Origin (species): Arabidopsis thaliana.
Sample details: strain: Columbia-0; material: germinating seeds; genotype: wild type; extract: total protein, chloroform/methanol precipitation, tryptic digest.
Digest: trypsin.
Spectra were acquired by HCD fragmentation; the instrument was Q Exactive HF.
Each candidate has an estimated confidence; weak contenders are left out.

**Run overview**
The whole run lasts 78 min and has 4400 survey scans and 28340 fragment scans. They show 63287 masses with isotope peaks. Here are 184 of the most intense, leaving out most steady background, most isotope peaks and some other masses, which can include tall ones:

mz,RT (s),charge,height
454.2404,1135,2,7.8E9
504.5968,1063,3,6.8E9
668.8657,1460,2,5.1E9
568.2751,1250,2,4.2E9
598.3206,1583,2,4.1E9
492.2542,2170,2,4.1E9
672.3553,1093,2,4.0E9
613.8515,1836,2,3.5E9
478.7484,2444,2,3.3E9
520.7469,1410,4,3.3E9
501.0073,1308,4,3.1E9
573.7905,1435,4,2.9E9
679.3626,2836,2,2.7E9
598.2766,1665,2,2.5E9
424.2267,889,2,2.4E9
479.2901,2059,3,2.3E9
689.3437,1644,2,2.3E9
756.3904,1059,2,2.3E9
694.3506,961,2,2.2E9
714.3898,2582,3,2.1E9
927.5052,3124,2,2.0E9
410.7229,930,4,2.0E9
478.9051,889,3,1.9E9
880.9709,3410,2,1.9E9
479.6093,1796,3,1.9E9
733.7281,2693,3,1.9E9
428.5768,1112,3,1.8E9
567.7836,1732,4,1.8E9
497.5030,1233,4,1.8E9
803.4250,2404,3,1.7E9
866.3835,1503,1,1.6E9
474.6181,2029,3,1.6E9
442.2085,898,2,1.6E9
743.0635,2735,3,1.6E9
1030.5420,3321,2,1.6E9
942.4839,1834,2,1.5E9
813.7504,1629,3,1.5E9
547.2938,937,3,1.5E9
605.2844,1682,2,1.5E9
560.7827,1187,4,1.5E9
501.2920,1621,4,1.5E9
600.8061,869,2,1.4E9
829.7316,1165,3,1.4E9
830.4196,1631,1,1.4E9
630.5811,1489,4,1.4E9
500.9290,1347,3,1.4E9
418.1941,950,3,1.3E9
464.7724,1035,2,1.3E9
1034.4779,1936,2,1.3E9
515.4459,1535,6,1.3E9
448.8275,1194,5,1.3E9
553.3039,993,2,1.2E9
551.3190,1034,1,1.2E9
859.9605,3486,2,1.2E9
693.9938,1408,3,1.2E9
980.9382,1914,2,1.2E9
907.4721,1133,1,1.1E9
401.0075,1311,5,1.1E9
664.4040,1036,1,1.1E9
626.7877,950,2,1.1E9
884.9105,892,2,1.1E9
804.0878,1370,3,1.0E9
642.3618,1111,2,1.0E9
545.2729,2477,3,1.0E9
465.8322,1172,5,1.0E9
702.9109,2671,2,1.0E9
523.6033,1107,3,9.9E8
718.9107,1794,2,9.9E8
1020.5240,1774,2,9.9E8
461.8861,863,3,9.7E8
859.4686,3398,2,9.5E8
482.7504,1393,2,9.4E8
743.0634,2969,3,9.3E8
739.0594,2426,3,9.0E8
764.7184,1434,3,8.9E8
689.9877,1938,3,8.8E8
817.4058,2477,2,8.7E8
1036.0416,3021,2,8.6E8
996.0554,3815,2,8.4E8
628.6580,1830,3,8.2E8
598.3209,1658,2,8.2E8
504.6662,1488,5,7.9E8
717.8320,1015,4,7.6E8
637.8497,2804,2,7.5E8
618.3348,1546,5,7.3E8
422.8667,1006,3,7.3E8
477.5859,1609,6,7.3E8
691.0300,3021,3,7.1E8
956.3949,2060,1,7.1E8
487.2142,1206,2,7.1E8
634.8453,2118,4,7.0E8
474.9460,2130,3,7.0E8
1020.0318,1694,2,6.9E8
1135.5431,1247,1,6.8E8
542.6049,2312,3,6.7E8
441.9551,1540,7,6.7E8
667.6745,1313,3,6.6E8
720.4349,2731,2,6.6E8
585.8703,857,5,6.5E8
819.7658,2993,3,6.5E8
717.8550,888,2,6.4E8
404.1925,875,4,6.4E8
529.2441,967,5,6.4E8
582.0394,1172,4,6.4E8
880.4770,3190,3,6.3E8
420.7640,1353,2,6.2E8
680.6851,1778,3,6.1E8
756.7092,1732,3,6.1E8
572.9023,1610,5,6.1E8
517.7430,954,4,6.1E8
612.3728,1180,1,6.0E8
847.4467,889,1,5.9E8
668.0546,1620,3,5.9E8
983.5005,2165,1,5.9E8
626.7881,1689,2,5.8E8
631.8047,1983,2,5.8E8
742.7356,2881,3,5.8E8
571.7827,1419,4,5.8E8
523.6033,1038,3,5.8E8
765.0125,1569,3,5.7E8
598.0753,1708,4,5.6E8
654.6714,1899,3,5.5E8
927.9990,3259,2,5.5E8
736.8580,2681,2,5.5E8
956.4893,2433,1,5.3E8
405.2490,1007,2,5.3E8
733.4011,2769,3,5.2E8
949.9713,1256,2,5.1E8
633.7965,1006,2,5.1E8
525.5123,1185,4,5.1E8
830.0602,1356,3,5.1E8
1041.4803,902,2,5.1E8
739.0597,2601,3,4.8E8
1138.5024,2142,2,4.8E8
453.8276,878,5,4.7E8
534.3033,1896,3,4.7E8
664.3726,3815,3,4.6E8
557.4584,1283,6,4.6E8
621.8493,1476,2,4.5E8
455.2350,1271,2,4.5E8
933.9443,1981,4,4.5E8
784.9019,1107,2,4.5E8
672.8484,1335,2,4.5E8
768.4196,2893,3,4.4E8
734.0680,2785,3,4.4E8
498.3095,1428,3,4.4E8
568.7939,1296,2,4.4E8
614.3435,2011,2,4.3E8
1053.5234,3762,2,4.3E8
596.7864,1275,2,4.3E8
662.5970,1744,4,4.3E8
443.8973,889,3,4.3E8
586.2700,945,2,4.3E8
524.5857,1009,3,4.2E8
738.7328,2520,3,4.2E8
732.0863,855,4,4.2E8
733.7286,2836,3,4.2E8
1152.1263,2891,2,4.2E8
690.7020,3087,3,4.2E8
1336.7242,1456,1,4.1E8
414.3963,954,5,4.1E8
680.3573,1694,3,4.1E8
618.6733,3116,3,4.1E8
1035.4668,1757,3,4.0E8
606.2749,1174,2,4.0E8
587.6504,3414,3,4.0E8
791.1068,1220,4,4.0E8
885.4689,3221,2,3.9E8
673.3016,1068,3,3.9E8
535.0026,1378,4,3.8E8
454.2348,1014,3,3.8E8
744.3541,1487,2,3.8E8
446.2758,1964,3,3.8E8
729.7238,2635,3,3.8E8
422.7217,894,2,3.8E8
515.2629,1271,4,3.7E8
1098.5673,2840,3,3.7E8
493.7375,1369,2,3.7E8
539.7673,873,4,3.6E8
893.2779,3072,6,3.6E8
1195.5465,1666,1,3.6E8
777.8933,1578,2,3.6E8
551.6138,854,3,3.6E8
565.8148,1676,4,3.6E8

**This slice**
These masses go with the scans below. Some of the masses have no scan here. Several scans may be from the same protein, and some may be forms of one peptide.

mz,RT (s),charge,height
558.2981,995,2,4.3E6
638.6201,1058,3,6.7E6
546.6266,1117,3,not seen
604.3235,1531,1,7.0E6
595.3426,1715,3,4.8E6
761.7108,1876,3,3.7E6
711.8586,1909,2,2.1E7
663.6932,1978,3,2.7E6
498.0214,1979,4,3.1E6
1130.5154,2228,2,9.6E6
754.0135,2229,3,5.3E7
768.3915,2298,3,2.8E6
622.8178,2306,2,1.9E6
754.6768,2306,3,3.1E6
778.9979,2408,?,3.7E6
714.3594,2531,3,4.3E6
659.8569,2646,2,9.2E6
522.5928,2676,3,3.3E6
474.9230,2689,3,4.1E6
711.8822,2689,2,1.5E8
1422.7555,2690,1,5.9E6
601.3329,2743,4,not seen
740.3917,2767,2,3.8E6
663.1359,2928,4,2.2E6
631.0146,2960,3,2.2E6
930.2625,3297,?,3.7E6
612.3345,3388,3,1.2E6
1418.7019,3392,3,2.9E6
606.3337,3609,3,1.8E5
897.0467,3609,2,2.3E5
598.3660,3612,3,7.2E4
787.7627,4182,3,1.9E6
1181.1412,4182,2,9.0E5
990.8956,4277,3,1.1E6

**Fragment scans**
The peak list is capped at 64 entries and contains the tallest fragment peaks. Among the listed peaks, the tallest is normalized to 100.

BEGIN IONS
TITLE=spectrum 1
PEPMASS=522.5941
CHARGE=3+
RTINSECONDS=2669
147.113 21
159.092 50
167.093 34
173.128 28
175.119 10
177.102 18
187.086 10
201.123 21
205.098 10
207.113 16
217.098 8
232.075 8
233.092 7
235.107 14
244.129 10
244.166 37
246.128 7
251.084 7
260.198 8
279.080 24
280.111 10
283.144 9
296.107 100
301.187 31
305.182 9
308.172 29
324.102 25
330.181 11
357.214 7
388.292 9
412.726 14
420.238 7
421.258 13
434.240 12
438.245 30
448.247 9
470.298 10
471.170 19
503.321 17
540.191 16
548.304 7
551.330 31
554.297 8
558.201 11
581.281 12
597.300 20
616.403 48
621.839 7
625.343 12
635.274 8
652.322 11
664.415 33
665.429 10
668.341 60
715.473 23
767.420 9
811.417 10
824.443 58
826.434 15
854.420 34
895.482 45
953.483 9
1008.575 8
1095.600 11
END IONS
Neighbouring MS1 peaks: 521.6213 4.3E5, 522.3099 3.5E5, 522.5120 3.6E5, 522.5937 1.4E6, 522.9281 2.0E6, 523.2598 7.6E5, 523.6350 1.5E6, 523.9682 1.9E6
Rank 1: C(+57.02)YFSLAC(+57.02)LLH(+57.02)PK (moderate, 70%)
Protein: Aspartic proteinase A1 (APA1, O65390), if the peptide is right
Fragment annotation:
* 147.113 = y1
* 244.166 = y2
* 296.107 = a2
* 324.102 = b2
* 412.726 = y6^2
* 420.238 = y3-H2O
* 421.258 = internal-LLH(+57.02)
* 438.245 = y3
* 448.247 = y7^2
* 471.170 = b3
* 540.191 = b4-H2O
* 548.304 = y9^2
* 551.330 = y4
* 558.201 = b4
* 621.839 = y10^2
* 664.415 = y5
* 824.443 = y6
* 895.482 = y7
* 1008.575 = y8
* 1095.600 = y9

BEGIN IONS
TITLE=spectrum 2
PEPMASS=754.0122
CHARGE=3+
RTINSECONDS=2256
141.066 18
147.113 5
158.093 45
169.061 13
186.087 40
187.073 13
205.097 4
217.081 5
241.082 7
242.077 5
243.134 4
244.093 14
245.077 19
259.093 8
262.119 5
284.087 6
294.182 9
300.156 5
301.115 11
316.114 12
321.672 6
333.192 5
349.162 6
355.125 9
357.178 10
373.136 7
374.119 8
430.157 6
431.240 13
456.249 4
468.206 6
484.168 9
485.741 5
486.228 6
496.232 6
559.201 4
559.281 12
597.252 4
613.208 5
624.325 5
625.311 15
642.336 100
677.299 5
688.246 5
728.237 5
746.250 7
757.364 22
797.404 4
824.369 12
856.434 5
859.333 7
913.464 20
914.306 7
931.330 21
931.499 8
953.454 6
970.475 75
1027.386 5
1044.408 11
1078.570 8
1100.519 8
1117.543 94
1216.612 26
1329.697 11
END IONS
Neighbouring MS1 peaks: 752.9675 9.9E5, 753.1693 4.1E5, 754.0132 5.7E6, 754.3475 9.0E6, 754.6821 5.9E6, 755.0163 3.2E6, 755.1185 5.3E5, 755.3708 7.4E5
Rank 1: NADEEEGGELVFGGVDPNHFK (very high, 99%)
Protein: Aspartic proteinase A1 (APA1, O65390)
Fragment annotation:
* 147.113 = y1
* 158.093 = a2
* 169.061 = b2-NH3
* 186.087 = b2
* 187.073 = internal-AD
* 205.097 = internal-FG
* 217.081 = internal-DE-CO
* 241.082 = internal-EE-H2O
* 243.134 = internal-EL
* 244.093 = internal-EGG
* 245.077 = internal-DE
* 259.093 = internal-EE
* 262.119 = internal-FGG
* 284.087 = b3-NH3
* 294.182 = y2
* 300.156 = internal-GEL
* 301.115 = b3
* 316.114 = internal-ADE
* 321.672 = y5^2
* 349.162 = internal-PNH
* 357.178 = internal-GGEL
* 373.136 = internal-EEGG
* 374.119 = internal-DEE
* 430.157 = b4
* 431.240 = y3
* 485.741 = y9^2
* 496.232 = internal-PNHF
* 559.201 = b5
* 559.281 = y10^2
* 625.311 = y5-NH3
* 642.336 = y5
* 688.246 = b6
* 728.237 = b7-NH3
* 757.364 = y6
* 856.434 = y7
* 914.306 = b9-NH3
* 931.330 = b9
* 953.454 = y9-NH3
* 970.475 = y9
* 1027.386 = b10-NH3
* 1044.408 = b10
* 1100.519 = y10-NH3
* 1117.543 = y10
* 1216.612 = y11
* 1329.697 = y12

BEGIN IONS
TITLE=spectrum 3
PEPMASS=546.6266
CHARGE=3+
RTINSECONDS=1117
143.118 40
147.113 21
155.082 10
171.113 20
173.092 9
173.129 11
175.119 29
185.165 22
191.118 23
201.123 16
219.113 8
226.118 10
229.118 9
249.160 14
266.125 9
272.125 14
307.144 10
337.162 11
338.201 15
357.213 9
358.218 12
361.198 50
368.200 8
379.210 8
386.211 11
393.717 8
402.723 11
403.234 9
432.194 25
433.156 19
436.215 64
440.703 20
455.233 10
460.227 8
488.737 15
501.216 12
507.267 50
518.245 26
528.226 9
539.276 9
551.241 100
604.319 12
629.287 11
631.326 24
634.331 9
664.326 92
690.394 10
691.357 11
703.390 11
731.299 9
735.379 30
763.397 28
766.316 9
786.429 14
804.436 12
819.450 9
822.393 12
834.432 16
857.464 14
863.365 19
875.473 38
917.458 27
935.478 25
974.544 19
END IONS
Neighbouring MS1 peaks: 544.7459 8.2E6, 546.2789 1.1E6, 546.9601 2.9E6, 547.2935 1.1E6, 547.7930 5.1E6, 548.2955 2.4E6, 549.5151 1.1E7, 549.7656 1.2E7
Rank 1: AVAHQPVTAVIDSSSR (very high, 99%)
Protein: Probable cysteine protease RDL4 (RDL4, Q9SUT0)
Fragment annotation:
* 143.118 = a2
* 155.082 = internal-TA-H2O
* 171.113 = b2
* 173.092 = internal-TA
* 173.129 = internal-VT-CO
* 175.119 = y1
* 201.123 = internal-VT
* 226.118 = internal-QP
* 229.118 = internal-ID
* 266.125 = internal-HQ
* 337.162 = internal-AHQ
* 361.198 = b4-H2O
* 379.210 = b4
* 393.717 = b8-H2O^2
* 402.723 = b8^2
* 436.215 = y4
* 507.267 = b5
* 551.241 = y5
* 604.319 = b6
* 664.326 = y6
* 703.390 = b7
* 763.397 = y7
* 786.429 = b8-H2O
* 804.436 = b8
* 834.432 = y8
* 857.464 = b9-H2O
* 875.473 = b9
* 935.478 = y9
* 974.544 = b10

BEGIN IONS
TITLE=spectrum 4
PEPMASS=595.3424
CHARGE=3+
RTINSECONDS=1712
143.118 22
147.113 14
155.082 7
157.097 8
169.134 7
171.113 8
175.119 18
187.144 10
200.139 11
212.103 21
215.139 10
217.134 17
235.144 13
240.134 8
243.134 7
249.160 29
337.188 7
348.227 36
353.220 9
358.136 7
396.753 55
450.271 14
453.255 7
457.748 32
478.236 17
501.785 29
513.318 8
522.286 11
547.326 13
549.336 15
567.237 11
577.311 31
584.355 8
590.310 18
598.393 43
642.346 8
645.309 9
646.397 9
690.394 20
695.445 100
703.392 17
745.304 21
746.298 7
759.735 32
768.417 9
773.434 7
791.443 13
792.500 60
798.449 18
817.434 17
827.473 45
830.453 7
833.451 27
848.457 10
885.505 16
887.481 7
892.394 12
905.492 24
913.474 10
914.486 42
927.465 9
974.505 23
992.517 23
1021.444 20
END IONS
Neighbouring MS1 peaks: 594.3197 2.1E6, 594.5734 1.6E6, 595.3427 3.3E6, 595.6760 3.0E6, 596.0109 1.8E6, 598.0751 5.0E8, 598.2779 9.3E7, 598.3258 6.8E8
Rank 1: SGPVHVLTGGSPPPAALVK (very high, 99%)
Protein: Probable acyl-activating enzyme 12, peroxisomal (AAE12, Q9SS00) (or a close relative)
Fragment annotation:
* 147.113 = y1
* 155.082 = internal-GP
* 187.144 = internal-LT-CO
* 215.139 = internal-LT
* 240.134 = internal-PAA
* 337.188 = internal-PPAA
* 348.227 = y7^2
* 353.220 = internal-PAAL
* 396.753 = y8^2
* 450.271 = internal-PPAAL
* 478.236 = b5
* 547.326 = y17^3
* 549.336 = internal-PPAALV
* 577.311 = b6
* 598.393 = y6
* 642.346 = b14^2
* 690.394 = b7
* 695.445 = y7
* 773.434 = b8-H2O
* 791.443 = b8
* 792.500 = y8
* 830.453 = b9-H2O
* 848.457 = b9
* 887.481 = b10-H2O
* 905.492 = b10
* 974.505 = b11-H2O
* 992.517 = b11

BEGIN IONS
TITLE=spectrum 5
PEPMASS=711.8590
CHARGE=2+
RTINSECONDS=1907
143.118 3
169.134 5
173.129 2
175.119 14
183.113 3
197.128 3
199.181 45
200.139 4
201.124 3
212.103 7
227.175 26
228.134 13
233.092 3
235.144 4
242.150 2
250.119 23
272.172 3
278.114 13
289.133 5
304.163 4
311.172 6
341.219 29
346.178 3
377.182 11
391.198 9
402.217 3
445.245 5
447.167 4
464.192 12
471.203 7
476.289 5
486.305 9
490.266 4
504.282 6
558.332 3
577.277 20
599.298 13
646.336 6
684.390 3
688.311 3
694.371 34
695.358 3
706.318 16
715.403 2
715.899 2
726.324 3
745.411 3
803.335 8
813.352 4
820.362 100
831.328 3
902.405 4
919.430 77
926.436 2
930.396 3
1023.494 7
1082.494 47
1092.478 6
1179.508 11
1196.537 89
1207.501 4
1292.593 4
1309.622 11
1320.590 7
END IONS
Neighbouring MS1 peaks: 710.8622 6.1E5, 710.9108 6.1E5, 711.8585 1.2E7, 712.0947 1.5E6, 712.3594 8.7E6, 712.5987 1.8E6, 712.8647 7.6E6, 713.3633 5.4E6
Rank 1: ILNYVNELC(+57.02)ER (very high, 99%)
Protein: Aspartic proteinase A1 (APA1, O65390)
Fragment annotation:
* 175.119 = y1
* 199.181 = a2
* 200.139 = internal-LN-CO
* 227.175 = b2
* 228.134 = internal-LN
* 250.119 = internal-NY-CO
* 278.114 = internal-NY
* 304.163 = y2
* 341.219 = b3
* 377.182 = internal-NYV
* 391.198 = internal-LNY
* 447.167 = y3-NH3
* 464.192 = y3
* 476.289 = a4
* 490.266 = internal-LNYV
* 504.282 = b4
* 577.277 = y4
* 688.311 = y5-H2O
* 706.318 = y5
* 803.335 = y6-NH3
* 820.362 = y6
* 902.405 = y7-NH3
* 919.430 = y7
* 1082.494 = y8
* 1179.508 = y9-NH3
* 1196.537 = y9
* 1292.593 = y10-NH3
* 1309.622 = y10

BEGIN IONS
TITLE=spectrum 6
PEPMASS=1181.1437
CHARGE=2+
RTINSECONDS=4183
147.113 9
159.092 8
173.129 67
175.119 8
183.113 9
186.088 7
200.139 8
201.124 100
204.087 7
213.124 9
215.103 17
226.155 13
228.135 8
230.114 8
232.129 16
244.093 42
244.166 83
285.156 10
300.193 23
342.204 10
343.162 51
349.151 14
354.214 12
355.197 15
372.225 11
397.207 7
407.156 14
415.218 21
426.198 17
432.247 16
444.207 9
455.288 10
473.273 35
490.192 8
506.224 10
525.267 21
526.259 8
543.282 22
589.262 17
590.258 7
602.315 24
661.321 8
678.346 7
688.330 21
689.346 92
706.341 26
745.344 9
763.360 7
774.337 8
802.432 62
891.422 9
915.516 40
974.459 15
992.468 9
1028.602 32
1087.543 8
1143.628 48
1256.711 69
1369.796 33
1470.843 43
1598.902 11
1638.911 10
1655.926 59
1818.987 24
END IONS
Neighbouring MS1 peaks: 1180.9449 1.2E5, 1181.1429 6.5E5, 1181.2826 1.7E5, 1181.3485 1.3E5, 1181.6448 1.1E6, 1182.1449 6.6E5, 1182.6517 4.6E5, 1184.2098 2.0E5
Rank 1: TVVDQYGQTILDLLLSETQPK (high, 90%)
Protein: Aspartic proteinase A1 (APA1, O65390)
Fragment annotation:
* 147.113 = y1
* 173.129 = a2
* 183.113 = b2-H2O
* 186.088 = internal-GQ
* 201.124 = b2
* 215.103 = internal-VD
* 226.155 = y2-H2O
* 230.114 = internal-QT
* 244.093 = internal-DQ
* 244.166 = y2
* 300.193 = b3
* 342.204 = internal-ILD
* 343.162 = internal-VDQ
* 349.151 = internal-QYG
* 354.214 = y3-H2O
* 355.197 = y3-NH3
* 372.225 = y3
* 397.207 = b4-H2O
* 407.156 = internal-DQY
* 415.218 = b4
* 455.288 = internal-ILDL
* 473.273 = y4
* 506.224 = internal-VDQY
* 525.267 = b5-H2O
* 543.282 = b5
* 602.315 = y5
* 678.346 = a6
* 688.330 = b6-H2O
* 689.346 = y6
* 706.341 = b6
* 763.360 = b7
* 802.432 = y7
* 891.422 = b8
* 915.516 = y8
* 974.459 = b9-H2O
* 992.468 = b9
* 1028.602 = y9
* 1087.543 = b10-H2O
* 1143.628 = y10
* 1256.711 = y11
* 1369.796 = y12
* 1470.843 = y13
* 1598.902 = y14
* 1638.911 = y15-NH3
* 1655.926 = y15
* 1818.987 = y16

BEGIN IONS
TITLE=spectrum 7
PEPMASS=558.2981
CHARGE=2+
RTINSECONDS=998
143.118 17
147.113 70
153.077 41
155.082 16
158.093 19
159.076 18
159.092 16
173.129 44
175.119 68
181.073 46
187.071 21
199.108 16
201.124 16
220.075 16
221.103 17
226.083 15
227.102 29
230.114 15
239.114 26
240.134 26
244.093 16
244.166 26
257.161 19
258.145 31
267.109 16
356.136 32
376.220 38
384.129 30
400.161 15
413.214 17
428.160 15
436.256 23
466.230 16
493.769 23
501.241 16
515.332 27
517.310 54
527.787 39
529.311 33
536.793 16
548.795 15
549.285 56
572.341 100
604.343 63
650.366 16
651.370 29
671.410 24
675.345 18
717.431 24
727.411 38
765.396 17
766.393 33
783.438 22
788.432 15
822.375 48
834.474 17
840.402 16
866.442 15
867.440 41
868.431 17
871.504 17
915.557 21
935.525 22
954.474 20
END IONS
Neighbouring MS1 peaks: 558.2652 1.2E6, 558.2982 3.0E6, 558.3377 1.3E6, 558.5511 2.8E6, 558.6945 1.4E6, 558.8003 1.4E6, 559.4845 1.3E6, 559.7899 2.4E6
Rank 1: (+43.01)-HTYVPVTQK (high, 90%)
Protein: Aspartic proteinase A1 (APA1, O65390)
Fragment annotation:
* 147.113 = y1
* 153.077 = a1
* 181.073 = b1
* 257.161 = y2-H2O
* 258.145 = y2-NH3
* 376.220 = y3
* 572.341 = y5
* 671.410 = y6
* 834.474 = y7
* 935.525 = y8

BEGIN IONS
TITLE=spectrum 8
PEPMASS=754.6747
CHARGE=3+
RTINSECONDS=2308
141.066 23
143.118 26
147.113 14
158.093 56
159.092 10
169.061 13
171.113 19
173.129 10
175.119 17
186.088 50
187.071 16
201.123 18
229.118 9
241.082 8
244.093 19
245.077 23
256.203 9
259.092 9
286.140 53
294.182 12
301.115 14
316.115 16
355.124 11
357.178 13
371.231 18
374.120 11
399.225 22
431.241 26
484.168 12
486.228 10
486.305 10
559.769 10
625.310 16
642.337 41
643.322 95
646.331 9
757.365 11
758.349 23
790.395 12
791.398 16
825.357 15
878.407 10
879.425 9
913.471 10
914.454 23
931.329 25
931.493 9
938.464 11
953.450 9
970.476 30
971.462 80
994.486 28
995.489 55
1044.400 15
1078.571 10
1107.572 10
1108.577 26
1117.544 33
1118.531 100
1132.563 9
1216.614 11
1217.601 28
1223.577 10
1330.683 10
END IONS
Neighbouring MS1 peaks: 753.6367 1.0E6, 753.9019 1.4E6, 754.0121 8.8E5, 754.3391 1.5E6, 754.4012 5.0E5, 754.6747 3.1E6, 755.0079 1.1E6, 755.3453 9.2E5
Rank 1: NADEEEGGELVFGGVDPN(+0.98)HFK selected as M+1 (high, 90%)
Protein: Aspartic proteinase A1 (APA1, O65390)
Fragment annotation:
* 147.113 = y1
* 158.093 = a2
* 169.061 = b2-NH3
* 186.088 = b2
* 187.071 = internal-AD
* 241.082 = internal-EE-H2O
* 244.093 = internal-EGG
* 245.077 = internal-DE
* 259.092 = internal-EE
* 294.182 = y2
* 301.115 = b3
* 316.115 = internal-ADE
* 357.178 = internal-GGEL
* 374.120 = internal-DEE
* 399.225 = internal-GELV
* 431.241 = y3
* 559.769 = y10^2
* 643.322 = y5
* 758.349 = y6
* 931.329 = b9
* 953.450 = y9-H2O
* 971.462 = y9
* 1118.531 = y10
* 1217.601 = y11
* 1330.683 = y12

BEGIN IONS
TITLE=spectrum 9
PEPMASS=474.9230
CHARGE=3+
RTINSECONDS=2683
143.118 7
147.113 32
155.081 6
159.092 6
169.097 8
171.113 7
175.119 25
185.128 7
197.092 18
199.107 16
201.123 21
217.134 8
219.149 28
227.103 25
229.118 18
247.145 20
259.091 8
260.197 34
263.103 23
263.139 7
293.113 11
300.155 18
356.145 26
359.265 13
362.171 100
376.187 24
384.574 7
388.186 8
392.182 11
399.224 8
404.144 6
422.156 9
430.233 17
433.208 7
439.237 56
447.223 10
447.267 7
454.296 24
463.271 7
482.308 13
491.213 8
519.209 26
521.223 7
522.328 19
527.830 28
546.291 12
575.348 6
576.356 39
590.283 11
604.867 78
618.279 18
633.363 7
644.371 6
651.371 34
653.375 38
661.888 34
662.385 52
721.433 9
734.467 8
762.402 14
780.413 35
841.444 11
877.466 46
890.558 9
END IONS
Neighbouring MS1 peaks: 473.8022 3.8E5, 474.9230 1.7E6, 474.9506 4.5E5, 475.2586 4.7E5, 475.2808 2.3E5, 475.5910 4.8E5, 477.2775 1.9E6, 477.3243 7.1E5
Rank 1: VFDLAPEEYVLK (very high, 99%)
Protein: Aspartic proteinase A1 (APA1, O65390) (or a close relative)
Fragment annotation:
* 147.113 = y1
* 219.149 = a2
* 247.145 = b2
* 260.197 = y2
* 300.155 = internal-DLA
* 356.145 = internal-PEE
* 359.265 = y3
* 362.171 = b3
* 376.187 = internal-FDL
* 392.182 = internal-EYV
* 404.144 = internal-EEY-H2O
* 422.156 = internal-EEY
* 430.233 = y7-H2O^2
* 439.237 = y7^2
* 447.223 = internal-FDLA
* 519.209 = internal-PEEY
* 521.223 = internal-EEYV
* 522.328 = y4
* 546.291 = b5
* 618.279 = internal-PEEYV
* 633.363 = y5-H2O
* 651.371 = y5
* 762.402 = y6-H2O
* 780.413 = y6
* 877.466 = y7

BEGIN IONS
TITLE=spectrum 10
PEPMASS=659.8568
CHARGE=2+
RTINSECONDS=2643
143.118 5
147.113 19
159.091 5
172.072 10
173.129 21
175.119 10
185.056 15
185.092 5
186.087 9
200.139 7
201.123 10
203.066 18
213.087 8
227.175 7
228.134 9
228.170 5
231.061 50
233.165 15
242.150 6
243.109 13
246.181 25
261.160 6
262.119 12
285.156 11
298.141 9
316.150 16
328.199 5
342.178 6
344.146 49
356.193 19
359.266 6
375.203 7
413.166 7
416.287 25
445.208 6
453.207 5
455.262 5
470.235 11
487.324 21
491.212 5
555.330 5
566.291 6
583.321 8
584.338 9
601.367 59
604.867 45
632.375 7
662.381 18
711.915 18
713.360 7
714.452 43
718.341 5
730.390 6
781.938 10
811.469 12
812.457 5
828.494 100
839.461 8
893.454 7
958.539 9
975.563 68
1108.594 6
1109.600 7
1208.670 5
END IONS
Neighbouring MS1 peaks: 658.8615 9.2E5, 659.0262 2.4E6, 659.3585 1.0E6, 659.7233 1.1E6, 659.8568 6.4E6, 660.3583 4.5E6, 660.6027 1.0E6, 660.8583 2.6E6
Rank 1: DDLFNINAGIVK (very high, 99%)
Protein: Malate dehydrogenase 1, mitochondrial (At1g53240, Q9ZP06) (or a close relative)
Fragment annotation:
* 147.113 = y1
* 186.087 = internal-NA
* 200.139 = internal-NI-CO
* 203.066 = a2
* 228.134 = internal-NI
* 228.170 = y2-H2O
* 231.061 = b2
* 233.165 = internal-LF-CO
* 242.150 = internal-AGI
* 243.109 = internal-NAG
* 246.181 = y2
* 261.160 = internal-LF
* 262.119 = internal-FN
* 316.150 = a3
* 342.178 = internal-NIN
* 344.146 = b3
* 356.193 = internal-INAG
* 359.266 = y3
* 375.203 = internal-LFN
* 416.287 = y4
* 487.324 = y5
* 491.212 = b4
* 584.338 = y6-NH3
* 601.367 = y6
* 714.452 = y7
* 718.341 = b6
* 811.469 = y8-NH3
* 828.494 = y8
* 958.539 = y9-NH3
* 975.563 = y9

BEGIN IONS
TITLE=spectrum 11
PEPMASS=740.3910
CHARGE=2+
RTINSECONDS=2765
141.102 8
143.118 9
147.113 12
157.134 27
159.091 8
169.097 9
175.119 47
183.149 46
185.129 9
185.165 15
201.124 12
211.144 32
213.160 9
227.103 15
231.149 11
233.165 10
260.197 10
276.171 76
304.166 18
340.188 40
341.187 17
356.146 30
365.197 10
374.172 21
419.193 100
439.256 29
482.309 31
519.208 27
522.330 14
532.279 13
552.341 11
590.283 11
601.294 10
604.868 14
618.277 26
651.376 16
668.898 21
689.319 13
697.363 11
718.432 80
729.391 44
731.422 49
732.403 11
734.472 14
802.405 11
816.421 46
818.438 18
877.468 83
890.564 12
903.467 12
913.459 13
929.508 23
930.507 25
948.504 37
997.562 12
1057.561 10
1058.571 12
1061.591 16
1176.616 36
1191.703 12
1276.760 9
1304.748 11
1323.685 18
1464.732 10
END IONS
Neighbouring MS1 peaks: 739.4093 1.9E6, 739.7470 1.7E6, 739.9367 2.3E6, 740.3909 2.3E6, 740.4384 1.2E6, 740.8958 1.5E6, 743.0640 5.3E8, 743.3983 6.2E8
Compared with scan 9, the neutral mass is about 57.02 Da heavier. The peaks in common include that scan's y1, y2, y4, y5 and y7. Shifted by that mass: scan 9's b2 to 304.166, b3 to 419.193.
Rank 1: (+57.02)-VFDLAPEEYVLK (high, 85%)
Protein: Aspartic proteinase A1 (APA1, O65390) (or a close relative)
Fragment annotation:
* 147.113 = y1
* 260.197 = y2
* 276.171 = a2
* 304.166 = b2
* 356.146 = internal-PEE
* 419.193 = b3
* 519.208 = internal-PEEY
* 522.330 = y4
* 532.279 = b4
* 618.277 = internal-PEEYV
* 651.376 = y5
* 877.468 = y7
* 948.504 = y8
* 1061.591 = y9
* 1176.616 = y10
* 1323.685 = y11

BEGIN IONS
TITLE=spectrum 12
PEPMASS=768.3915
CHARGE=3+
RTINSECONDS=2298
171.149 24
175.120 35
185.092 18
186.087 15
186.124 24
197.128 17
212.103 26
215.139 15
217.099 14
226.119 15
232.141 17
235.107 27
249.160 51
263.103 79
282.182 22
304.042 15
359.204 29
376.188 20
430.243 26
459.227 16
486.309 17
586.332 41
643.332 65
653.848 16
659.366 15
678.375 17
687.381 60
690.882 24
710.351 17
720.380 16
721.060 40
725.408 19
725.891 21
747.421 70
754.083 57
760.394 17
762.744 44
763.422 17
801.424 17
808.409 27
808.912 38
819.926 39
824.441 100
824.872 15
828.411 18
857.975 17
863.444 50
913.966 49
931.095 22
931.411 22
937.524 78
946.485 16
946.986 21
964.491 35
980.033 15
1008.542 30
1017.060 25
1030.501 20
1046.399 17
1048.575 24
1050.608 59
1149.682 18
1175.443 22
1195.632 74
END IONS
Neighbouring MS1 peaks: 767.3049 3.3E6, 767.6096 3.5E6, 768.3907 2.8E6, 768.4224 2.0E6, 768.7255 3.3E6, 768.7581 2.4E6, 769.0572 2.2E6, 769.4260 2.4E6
Rank 1: FDLTTSTSGDEVILHTGVAPSR (very high, 99%)
Protein: Fasciclin-like arabinogalactan protein 8 (FLA8, O22126)
Fragment annotation:
* 175.120 = y1
* 185.092 = internal-PS
* 197.128 = internal-LT-H2O
* 215.139 = internal-LT
* 235.107 = a2
* 263.103 = b2
* 359.204 = y3
* 376.188 = b3
* 430.243 = y4
* 459.227 = b4-H2O
* 586.332 = y6
* 643.332 = y19^3
* 687.381 = y7
* 725.891 = y14^2
* 760.394 = y15-H2O^2
* 819.926 = y16^2
* 824.441 = y8
* 863.444 = y17^2
* 913.966 = y18^2
* 937.524 = y9
* 964.491 = y19^2
* 1050.608 = y10
* 1149.682 = y11

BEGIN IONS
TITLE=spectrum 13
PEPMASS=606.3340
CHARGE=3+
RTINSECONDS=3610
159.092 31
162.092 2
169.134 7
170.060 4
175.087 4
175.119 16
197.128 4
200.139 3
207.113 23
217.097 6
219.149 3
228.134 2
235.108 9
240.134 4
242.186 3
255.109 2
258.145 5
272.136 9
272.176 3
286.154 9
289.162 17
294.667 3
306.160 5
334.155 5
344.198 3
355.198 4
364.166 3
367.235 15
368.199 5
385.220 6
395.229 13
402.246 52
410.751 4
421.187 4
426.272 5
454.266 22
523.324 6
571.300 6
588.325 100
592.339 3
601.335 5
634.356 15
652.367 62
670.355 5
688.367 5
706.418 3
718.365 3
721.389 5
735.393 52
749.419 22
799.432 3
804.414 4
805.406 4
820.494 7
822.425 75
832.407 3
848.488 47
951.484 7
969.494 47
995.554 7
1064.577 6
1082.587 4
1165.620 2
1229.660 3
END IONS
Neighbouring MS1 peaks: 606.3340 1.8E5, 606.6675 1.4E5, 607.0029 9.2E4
Rank 1: (-17.03)-QGLIKEPVFSFWLNR (very high, 99%)
Protein: Aspartic proteinase A1 (APA1, O65390)
Fragment annotation:
* 159.092 = W immonium
* 169.134 = internal-PV-CO
* 175.119 = y1
* 197.128 = internal-PV
* 200.139 = internal-LN-CO
* 207.113 = internal-FS-CO
* 217.097 = internal-FS-H2O
* 228.134 = internal-LN
* 235.108 = internal-FS
* 240.134 = internal-KE-H2O
* 242.186 = internal-IK
* 258.145 = internal-KE
* 272.136 = y2-NH3
* 286.154 = y4-NH3^2
* 289.162 = y2
* 294.667 = y4^2
* 306.160 = internal-FW-CO
* 334.155 = internal-FW
* 344.198 = internal-PVF
* 355.198 = internal-KEP
* 367.235 = a4
* 368.199 = y5^2
* 385.220 = y3-NH3
* 395.229 = b4
* 402.246 = y3
* 421.187 = internal-SFW
* 454.266 = internal-KEPV
* 523.324 = b5
* 571.300 = y4-NH3
* 588.325 = y4
* 634.356 = b6-H2O
* 652.367 = b6
* 718.365 = y5-NH3
* 735.393 = y5
* 749.419 = b7
* 804.414 = y6-H2O
* 805.406 = y6-NH3
* 820.494 = a8
* 822.425 = y6
* 848.488 = b8
* 951.484 = y7-H2O
* 969.494 = y7
* 995.554 = b9
* 1064.577 = b10-H2O
* 1082.587 = b10
* 1165.620 = y9
* 1229.660 = b11

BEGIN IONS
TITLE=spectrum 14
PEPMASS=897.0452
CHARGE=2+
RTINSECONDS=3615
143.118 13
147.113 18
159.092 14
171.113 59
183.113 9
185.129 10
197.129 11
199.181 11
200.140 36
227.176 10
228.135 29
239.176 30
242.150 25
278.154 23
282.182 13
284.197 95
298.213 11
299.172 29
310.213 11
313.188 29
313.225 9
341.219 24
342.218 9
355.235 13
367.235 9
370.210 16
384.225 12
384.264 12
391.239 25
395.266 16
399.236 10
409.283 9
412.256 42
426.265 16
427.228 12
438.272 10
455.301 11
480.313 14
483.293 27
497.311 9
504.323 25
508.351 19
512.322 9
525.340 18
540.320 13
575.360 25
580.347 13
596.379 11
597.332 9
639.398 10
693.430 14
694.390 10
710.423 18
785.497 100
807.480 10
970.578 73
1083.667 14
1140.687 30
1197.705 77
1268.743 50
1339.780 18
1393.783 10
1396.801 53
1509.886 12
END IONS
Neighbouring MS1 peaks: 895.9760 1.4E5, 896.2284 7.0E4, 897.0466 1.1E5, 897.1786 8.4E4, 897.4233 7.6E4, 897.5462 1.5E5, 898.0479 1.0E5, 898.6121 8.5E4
Rank 1: VAILGAAGGIGQPLALLMK (very high, 99%)
Protein: Malate dehydrogenase 1, mitochondrial (At1g53240, Q9ZP06)
Fragment annotation:
* 143.118 = a2
* 147.113 = y1
* 171.113 = b2
* 185.129 = internal-AI
* 199.181 = internal-IL-CO
* 227.176 = internal-IL
* 228.135 = internal-GGI
* 242.150 = internal-LGA
* 278.154 = y2
* 282.182 = internal-PLA
* 284.197 = b3
* 298.213 = internal-AIL
* 299.172 = internal-IGQ
* 313.188 = internal-LGAA
* 355.235 = internal-AILG
* 391.239 = y3
* 395.266 = internal-PLAL
* 504.323 = y4
* 508.351 = internal-PLALL
* 525.340 = b6
* 575.360 = y5
* 596.379 = b7
* 710.423 = b9
* 785.497 = y7
* 970.578 = y9
* 1083.667 = y10
* 1140.687 = y11
* 1197.705 = y12
* 1268.743 = y13
* 1339.780 = y14
* 1396.801 = y15
* 1509.886 = y16

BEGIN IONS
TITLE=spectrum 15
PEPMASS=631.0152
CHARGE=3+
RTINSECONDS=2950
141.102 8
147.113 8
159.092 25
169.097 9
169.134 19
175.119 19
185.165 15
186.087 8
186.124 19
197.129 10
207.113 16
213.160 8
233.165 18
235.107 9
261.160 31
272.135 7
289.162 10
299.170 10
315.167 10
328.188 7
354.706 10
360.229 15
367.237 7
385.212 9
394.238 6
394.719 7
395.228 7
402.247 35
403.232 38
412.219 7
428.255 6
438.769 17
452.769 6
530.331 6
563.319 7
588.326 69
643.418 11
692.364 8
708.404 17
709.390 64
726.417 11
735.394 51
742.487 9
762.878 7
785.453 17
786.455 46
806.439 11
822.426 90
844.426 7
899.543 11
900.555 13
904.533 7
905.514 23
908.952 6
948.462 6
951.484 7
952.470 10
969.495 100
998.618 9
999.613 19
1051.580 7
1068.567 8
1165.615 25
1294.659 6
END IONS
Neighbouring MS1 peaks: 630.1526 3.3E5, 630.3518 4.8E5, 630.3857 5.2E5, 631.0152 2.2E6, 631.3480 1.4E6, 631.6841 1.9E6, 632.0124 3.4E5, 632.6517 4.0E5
Against scan 13, the neutral mass is about 74.04 Da heavier. Shared peaks include scan 13's y1, y2, y3, y4, y5, y6, y7 and y9. Shifted by that mass: that scan's b6 to 726.417.
Rank 1: QGLIK(+57.02)EPVFSFWLNR (moderate, 70%)
Protein: Aspartic proteinase A1 (APA1, O65390), if the peptide is right
Fragment annotation:
* 159.092 = W immonium
* 169.134 = internal-PV-CO
* 175.119 = y1
* 186.087 = b2
* 197.129 = internal-PV
* 207.113 = internal-FS-CO
* 235.107 = internal-FS
* 272.135 = y2-NH3
* 289.162 = y2
* 299.170 = b3
* 315.167 = internal-K(+57.02)E
* 354.706 = b6-H2O^2
* 395.228 = b4-NH3
* 402.247 = y3
* 403.232 = b7-H2O^2
* 412.219 = internal-K(+57.02)EP
* 452.769 = b8-H2O^2
* 588.326 = y4
* 708.404 = b6-H2O
* 709.390 = b6-NH3
* 726.417 = b6
* 735.394 = y5
* 806.439 = b7-NH3
* 822.426 = y6
* 904.533 = b8-H2O
* 905.514 = b8-NH3
* 951.484 = y7-H2O
* 952.470 = y7-NH3
* 969.495 = y7
* 1068.567 = y8
* 1165.615 = y9
* 1294.659 = y10

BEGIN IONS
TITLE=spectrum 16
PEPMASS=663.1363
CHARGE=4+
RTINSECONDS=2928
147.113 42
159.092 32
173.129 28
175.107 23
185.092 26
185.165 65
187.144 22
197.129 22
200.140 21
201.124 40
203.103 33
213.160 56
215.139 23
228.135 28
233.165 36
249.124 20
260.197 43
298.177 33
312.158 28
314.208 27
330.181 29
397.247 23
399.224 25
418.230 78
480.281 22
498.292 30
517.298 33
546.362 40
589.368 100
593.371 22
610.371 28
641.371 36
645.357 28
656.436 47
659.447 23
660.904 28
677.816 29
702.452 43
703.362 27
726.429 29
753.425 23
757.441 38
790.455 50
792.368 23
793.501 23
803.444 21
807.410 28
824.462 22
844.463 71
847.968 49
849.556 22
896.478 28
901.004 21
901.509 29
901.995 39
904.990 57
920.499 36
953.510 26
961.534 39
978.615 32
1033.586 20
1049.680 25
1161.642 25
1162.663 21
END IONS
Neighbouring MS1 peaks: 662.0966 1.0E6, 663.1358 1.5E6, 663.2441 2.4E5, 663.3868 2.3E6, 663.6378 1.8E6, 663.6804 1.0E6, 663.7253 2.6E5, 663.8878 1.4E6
Rank 1: TTITVLVLNN(+0.98)GAMSALAGKHPLSVIK (high, 90%)
Protein: Fasciclin-like arabinogalactan protein 8 (FLA8, O22126)
Fragment annotation:
* 147.113 = y1
* 175.107 = a2
* 185.092 = b2-H2O
* 203.103 = b2
* 215.139 = y4-NH3^2
* 260.197 = y2
* 298.177 = b3-H2O
* 314.208 = internal-ITV
* 397.247 = y7^2
* 399.224 = b4-H2O
* 498.292 = b5-H2O
* 656.436 = y6
* 660.904 = y13^2
* 726.429 = y14^2
* 753.425 = y15-NH3^2
* 790.455 = y16^2
* 793.501 = y7
* 847.968 = y17^2
* 896.478 = y18-NH3^2
* 904.990 = y18^2
* 920.499 = b19-NH3^2
* 961.534 = y19^2
* 978.615 = y9

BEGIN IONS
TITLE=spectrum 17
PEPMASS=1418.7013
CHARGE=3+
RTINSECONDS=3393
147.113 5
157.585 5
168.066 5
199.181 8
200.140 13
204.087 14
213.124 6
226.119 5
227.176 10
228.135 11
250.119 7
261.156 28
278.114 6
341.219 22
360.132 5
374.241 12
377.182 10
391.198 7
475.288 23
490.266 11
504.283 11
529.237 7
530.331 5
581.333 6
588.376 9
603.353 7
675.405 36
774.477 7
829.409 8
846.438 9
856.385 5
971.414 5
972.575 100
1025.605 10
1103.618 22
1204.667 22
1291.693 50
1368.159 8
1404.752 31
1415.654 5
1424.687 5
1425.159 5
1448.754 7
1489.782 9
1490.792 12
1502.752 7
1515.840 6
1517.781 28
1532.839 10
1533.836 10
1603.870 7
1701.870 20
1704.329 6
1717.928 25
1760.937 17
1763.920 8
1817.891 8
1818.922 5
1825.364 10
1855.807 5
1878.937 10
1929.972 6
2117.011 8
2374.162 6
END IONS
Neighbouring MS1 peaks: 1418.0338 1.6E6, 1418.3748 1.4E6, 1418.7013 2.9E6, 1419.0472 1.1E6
Rank 1: ILNYVNELC(+57.02)ERLPSPMGESAVDC(+57.02)AQLSTMPTVSLTIGGK selected as M+3 (high, 95%)
Protein: Aspartic proteinase A1 (APA1, O65390)
Fragment annotation:
* 147.113 = y1
* 199.181 = a2
* 200.140 = internal-LN-CO
* 227.176 = b2
* 228.135 = internal-LN
* 250.119 = internal-NY-CO
* 261.156 = y3
* 278.114 = internal-NY
* 341.219 = b3
* 360.132 = internal-C(+57.02)AQ
* 374.241 = y4
* 377.182 = internal-NYV
* 391.198 = internal-LNY
* 475.288 = y5
* 490.266 = internal-LNYV
* 504.283 = b4
* 588.376 = y6
* 603.353 = b5
* 675.405 = y7
* 774.477 = y8
* 829.409 = b7-NH3
* 846.438 = b7
* 972.575 = y10
* 1103.618 = y11
* 1204.667 = y12
* 1291.693 = y13
* 1415.654 = b25-NH3^2
* 1489.782 = a12
* 1490.792 = a12+i
* 1517.781 = b12
* 1532.839 = y15
* 1533.836 = y15+i
* 1603.870 = y16
* 1701.870 = b14
* 1763.920 = y17
* 1878.937 = y18
* 1929.972 = b16

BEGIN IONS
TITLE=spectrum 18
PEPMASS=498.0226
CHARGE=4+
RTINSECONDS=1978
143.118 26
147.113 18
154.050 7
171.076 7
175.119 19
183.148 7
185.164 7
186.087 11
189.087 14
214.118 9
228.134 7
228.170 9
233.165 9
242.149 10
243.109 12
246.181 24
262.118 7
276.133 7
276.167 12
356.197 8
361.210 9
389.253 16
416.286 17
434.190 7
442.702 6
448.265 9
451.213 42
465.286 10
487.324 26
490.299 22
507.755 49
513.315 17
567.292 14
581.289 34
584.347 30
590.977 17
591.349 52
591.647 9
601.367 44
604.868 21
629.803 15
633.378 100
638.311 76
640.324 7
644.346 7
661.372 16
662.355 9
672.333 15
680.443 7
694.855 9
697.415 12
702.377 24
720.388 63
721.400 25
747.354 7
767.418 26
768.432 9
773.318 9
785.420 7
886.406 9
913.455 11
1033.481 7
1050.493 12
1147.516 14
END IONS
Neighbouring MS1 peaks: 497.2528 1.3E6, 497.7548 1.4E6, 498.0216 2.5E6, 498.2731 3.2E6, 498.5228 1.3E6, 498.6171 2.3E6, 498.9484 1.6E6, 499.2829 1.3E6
Relative to scan 10, this peptide measures about 670.36 Da heavier. Recurring here: that scan's y1, y2, y4, y5 and y6.
Rank 1: KPGMTRDDLFNINAGIVK (very high, 99%)
Protein: Malate dehydrogenase 1, mitochondrial (At1g53240, Q9ZP06) (or a close relative)
Fragment annotation:
* 147.113 = y1
* 228.170 = y2-H2O
* 242.149 = internal-AGI
* 243.109 = internal-NAG
* 246.181 = y2
* 416.286 = y4
* 442.702 = b8-NH3^2
* 451.213 = b8^2
* 487.324 = y5
* 507.755 = b9^2
* 581.289 = b10^2
* 601.367 = y6
* 629.803 = b11-NH3^2
* 638.311 = b11^2
* 694.855 = b12^2

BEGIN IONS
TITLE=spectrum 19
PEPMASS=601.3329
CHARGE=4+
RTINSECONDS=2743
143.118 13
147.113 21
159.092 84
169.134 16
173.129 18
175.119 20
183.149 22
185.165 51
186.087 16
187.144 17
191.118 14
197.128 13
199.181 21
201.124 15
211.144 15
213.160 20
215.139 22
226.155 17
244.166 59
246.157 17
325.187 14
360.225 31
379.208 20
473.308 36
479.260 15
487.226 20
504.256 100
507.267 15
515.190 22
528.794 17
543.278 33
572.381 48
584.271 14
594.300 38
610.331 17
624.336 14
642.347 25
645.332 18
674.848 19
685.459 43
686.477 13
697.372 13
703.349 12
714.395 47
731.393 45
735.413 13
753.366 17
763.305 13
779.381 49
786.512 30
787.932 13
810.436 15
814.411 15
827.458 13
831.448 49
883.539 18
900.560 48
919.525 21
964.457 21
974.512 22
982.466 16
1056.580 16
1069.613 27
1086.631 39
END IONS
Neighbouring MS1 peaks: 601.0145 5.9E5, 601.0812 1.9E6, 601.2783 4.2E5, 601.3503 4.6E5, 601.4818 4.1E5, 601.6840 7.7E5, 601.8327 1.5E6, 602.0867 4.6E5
Rank 1: LTQAEVVSLLEYHALAEYKPK (very high, 99%)
Protein: Fasciclin-like arabinogalactan protein 8 (FLA8, O22126) (or a close relative)
Fragment annotation:
* 147.113 = y1
* 187.144 = a2
* 197.128 = b2-H2O
* 215.139 = b2
* 226.155 = y2-H2O
* 244.166 = y2
* 325.187 = b3-H2O
* 528.794 = y9^2
* 543.278 = b5
* 610.331 = y10^2
* 624.336 = b6-H2O
* 642.347 = b6
* 674.848 = y11^2
* 731.393 = y12^2
* 787.932 = y13^2
* 810.436 = b8-H2O
* 831.448 = y14^2
* 919.525 = y8
* 1056.580 = y9

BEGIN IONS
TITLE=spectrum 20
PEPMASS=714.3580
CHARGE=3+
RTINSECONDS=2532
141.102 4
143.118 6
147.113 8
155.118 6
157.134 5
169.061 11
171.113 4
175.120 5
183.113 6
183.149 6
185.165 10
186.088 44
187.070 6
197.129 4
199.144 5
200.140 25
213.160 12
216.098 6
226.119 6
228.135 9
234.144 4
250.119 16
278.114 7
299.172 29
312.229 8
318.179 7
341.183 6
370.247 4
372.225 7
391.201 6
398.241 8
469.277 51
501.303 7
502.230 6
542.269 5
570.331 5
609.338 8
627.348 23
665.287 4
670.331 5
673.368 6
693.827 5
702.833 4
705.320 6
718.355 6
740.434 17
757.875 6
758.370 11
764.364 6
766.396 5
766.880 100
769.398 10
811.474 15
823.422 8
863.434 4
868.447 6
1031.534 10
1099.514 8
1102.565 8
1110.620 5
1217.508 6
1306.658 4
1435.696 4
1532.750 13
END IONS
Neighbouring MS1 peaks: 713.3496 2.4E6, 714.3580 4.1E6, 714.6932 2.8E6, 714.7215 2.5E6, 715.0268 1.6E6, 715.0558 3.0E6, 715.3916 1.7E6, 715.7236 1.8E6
Rank 1: NYLDAQYYGEIAIGTPPQK (very high, 99%)
Protein: Aspartic proteinase A1 (APA1, O65390) (or a close relative)
Fragment annotation:
* 147.113 = y1
* 250.119 = a2
* 278.114 = b2
* 372.225 = y3
* 391.201 = b3
* 469.277 = y4
* 570.331 = y5
* 609.338 = y6-H2O
* 627.348 = y6
* 705.320 = b6
* 740.434 = y7
* 811.474 = y8
* 1110.620 = y11
* 1217.508 = b10

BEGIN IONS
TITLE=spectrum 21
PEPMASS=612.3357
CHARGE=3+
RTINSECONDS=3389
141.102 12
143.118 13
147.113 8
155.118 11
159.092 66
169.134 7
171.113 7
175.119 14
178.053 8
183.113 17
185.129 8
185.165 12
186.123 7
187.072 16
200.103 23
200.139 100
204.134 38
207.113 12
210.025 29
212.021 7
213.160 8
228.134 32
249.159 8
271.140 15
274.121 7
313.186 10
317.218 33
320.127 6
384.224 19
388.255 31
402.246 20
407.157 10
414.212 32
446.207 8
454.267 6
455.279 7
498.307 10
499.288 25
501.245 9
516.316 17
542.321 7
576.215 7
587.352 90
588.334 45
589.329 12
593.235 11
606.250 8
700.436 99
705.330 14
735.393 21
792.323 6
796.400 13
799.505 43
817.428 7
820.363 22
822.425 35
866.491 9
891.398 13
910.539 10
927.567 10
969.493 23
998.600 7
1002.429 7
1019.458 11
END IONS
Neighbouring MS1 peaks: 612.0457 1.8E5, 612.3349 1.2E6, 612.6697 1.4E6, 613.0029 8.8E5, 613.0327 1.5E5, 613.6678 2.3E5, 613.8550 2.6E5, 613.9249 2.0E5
Relative to scan 13, this peptide measures about 18.01 Da heavier. Shared peaks include scan 13's y1, y3, y4, y5, y6 and y7. Moved by the same mass: that scan's b8 to 866.491.
Rank 1: Q(+0.98)GLIKEPVFSFWLNR (very high, 98%)
Protein: Aspartic proteinase A1 (APA1, O65390)
Fragment annotation:
* 159.092 = W immonium
* 175.119 = y1
* 187.072 = b2
* 384.224 = b7^2
* 402.246 = y3
* 414.212 = internal-WLN
* 454.267 = internal-KEPV
* 588.334 = y4
* 735.393 = y5
* 822.425 = y6
* 866.491 = b8
* 969.493 = y7

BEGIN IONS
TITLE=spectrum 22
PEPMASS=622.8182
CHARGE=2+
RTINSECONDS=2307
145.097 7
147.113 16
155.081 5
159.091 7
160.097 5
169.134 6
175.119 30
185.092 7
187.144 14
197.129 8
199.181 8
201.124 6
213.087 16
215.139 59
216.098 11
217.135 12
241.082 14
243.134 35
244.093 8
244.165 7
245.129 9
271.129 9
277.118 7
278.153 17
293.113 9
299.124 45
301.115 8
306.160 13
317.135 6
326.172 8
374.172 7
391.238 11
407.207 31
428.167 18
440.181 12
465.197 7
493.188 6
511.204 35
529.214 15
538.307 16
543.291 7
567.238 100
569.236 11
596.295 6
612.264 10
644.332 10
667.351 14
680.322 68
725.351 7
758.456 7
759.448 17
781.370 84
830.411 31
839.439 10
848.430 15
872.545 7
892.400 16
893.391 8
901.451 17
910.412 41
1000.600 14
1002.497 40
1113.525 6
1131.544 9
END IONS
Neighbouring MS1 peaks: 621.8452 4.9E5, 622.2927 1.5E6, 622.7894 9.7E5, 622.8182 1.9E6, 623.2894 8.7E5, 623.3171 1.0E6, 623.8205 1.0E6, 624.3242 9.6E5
Rank 1: LETAYEFIMK (very high, 99%)
Protein: Probable cysteine protease RDL4 (RDL4, Q9SUT0)
Fragment annotation:
* 147.113 = y1
* 215.139 = a2
* 243.134 = b2
* 278.153 = y2
* 326.172 = b3-H2O
* 391.238 = y3
* 440.181 = internal-YEF
* 465.197 = internal-ETAY
* 538.307 = y4
* 667.351 = y5
* 830.411 = y6
* 901.451 = y7
* 1002.497 = y8
* 1113.525 = y9-H2O
* 1131.544 = y9

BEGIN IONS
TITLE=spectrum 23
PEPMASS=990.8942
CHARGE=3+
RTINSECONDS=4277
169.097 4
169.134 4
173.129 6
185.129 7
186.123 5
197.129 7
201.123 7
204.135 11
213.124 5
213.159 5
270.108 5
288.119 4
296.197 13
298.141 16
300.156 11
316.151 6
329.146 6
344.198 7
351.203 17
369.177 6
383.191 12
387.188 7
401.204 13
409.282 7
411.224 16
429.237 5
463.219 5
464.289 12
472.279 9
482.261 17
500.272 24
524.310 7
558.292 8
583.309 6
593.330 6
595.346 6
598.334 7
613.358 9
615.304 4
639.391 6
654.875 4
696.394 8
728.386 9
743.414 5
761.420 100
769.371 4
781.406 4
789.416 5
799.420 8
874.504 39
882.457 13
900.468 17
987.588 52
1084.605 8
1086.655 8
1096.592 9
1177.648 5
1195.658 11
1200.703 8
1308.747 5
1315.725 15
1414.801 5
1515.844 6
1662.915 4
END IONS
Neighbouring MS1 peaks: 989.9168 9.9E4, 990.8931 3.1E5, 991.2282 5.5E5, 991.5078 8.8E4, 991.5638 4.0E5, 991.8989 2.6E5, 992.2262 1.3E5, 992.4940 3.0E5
Rank 1: LADTVLDATPVVIFTVDNVLLPAELFGK (very high, 99%)
Protein: Fasciclin-like arabinogalactan protein 8 (FLA8, O22126)
Fragment annotation:
* 169.097 = internal-PA
* 169.134 = internal-PV-CO
* 173.129 = internal-TV-CO
* 185.129 = b2
* 186.123 = y2-H2O
* 197.129 = internal-PV
* 201.123 = internal-TV
* 204.135 = y2
* 213.159 = internal-VL
* 270.108 = internal-ADT-H2O
* 288.119 = internal-ADT
* 296.197 = internal-PVV
* 298.141 = internal-PAE
* 300.156 = b3
* 316.151 = internal-DTV
* 329.146 = internal-VDN
* 351.203 = y3
* 383.191 = b4-H2O
* 387.188 = internal-ADTV
* 401.204 = b4
* 409.282 = internal-PVVI
* 411.224 = internal-LPAE
* 429.237 = internal-DTVL
* 463.219 = internal-FTVD
* 464.289 = y4
* 472.279 = a5
* 482.261 = b5-H2O
* 500.272 = b5
* 558.292 = internal-PAELF
* 593.330 = y5
* 595.346 = b6-H2O
* 613.358 = b6
* 728.386 = b7
* 743.414 = y7-H2O
* 761.420 = y7
* 781.406 = b8-H2O
* 799.420 = b8
* 874.504 = y8
* 882.457 = b9-H2O
* 900.468 = b9
* 987.588 = y9
* 1086.655 = y10
* 1096.592 = b11
* 1177.648 = b12-H2O
* 1195.658 = b12
* 1200.703 = y11
* 1308.747 = b13
* 1315.725 = y12
* 1414.801 = y13
* 1515.844 = y14
* 1662.915 = y15

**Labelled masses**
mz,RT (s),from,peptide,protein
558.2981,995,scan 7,(+43.01)-HTYVPVTQK,APA1
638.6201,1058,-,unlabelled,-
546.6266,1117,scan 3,AVAHQPVTAVIDSSSR,RDL4
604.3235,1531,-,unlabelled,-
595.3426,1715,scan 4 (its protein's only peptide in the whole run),SGPVHVLTGGSPPPAALVK,AAE12 (or a close relative) (rests on one peptide)
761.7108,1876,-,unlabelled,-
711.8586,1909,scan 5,ILNYVNELC(+57.02)ER,APA1
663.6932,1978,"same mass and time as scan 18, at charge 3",KPGMTRDDLFNINAGIVK,At1g53240 (or a close relative)
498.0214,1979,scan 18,KPGMTRDDLFNINAGIVK,At1g53240 (or a close relative)
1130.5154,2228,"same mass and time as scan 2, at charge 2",NADEEEGGELVFGGVDPNHFK,APA1
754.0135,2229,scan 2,NADEEEGGELVFGGVDPNHFK,APA1
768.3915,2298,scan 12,FDLTTSTSGDEVILHTGVAPSR,FLA8
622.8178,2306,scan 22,LETAYEFIMK,RDL4
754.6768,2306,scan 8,NADEEEGGELVFGGVDPN(+0.98)HFK selected as M+1,APA1
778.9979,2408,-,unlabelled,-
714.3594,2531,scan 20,NYLDAQYYGEIAIGTPPQK,APA1 (or a close relative)
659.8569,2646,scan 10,DDLFNINAGIVK,At1g53240 (or a close relative)
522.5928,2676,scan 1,C(+57.02)YFSLAC(+57.02)LLH(+57.02)PK (uncertain),"APA1, if the peptide is right"
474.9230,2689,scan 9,VFDLAPEEYVLK,APA1 (or a close relative)
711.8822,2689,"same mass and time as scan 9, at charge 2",VFDLAPEEYVLK,APA1 (or a close relative)
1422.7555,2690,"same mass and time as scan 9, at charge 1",VFDLAPEEYVLK,APA1 (or a close relative)
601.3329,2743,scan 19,LTQAEVVSLLEYHALAEYKPK,FLA8 (or a close relative)
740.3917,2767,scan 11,(+57.02)-VFDLAPEEYVLK,APA1 (or a close relative)
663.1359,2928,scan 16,TTITVLVLNN(+0.98)GAMSALAGKHPLSVIK,FLA8
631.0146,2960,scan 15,QGLIK(+57.02)EPVFSFWLNR (uncertain),"APA1, if the peptide is right"
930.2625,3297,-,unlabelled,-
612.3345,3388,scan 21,Q(+0.98)GLIKEPVFSFWLNR,APA1
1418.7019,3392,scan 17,ILNYVNELC(+57.02)ERLPSPMGESAVDC(+57.02)AQLSTMPTVSLTIGGK selected as M+3,APA1
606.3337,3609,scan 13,(-17.03)-QGLIKEPVFSFWLNR,APA1
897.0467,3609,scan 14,VAILGAAGGIGQPLALLMK,At1g53240
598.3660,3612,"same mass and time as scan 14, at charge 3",VAILGAAGGIGQPLALLMK,At1g53240
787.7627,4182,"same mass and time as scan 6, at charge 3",TVVDQYGQTILDLLLSETQPK,APA1
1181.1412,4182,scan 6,TVVDQYGQTILDLLLSETQPK,APA1
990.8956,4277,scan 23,LADTVLDATPVVIFTVDNVLLPAELFGK,FLA8

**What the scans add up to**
- Scans 2, 5, 6, 7, 8, 9, 11, 13, 17, 20 and 21: 8 peptides of Aspartic proteinase A1 (APA1, O65390). These scans cover residues 76-94, 212-247, 250-258, 319-339 and 403-453 of its 506 residues. 2 of the peptides could also come from a close relative. Scans 1 and 15 may belong here too.
- Scans 3 and 22: 2 peptides of Probable cysteine protease RDL4 (RDL4, Q9SUT0). These scans cover residues 204-213 and 262-277 of its 364 residues.
- Scans 10, 14 and 18: 3 peptides of Malate dehydrogenase 1, mitochondrial (At1g53240, Q9ZP06). These scans cover residues 32-50 and 110-127 of its 341 residues. 2 of the peptides could also come from a close relative.
- Scans 12, 16, 19 and 23: 4 peptides of Fasciclin-like arabinogalactan protein 8 (FLA8, O22126). These scans cover residues 58-83, 244-264 and 285-334 of its 420 residues. 1 of the peptides could also come from a close relative.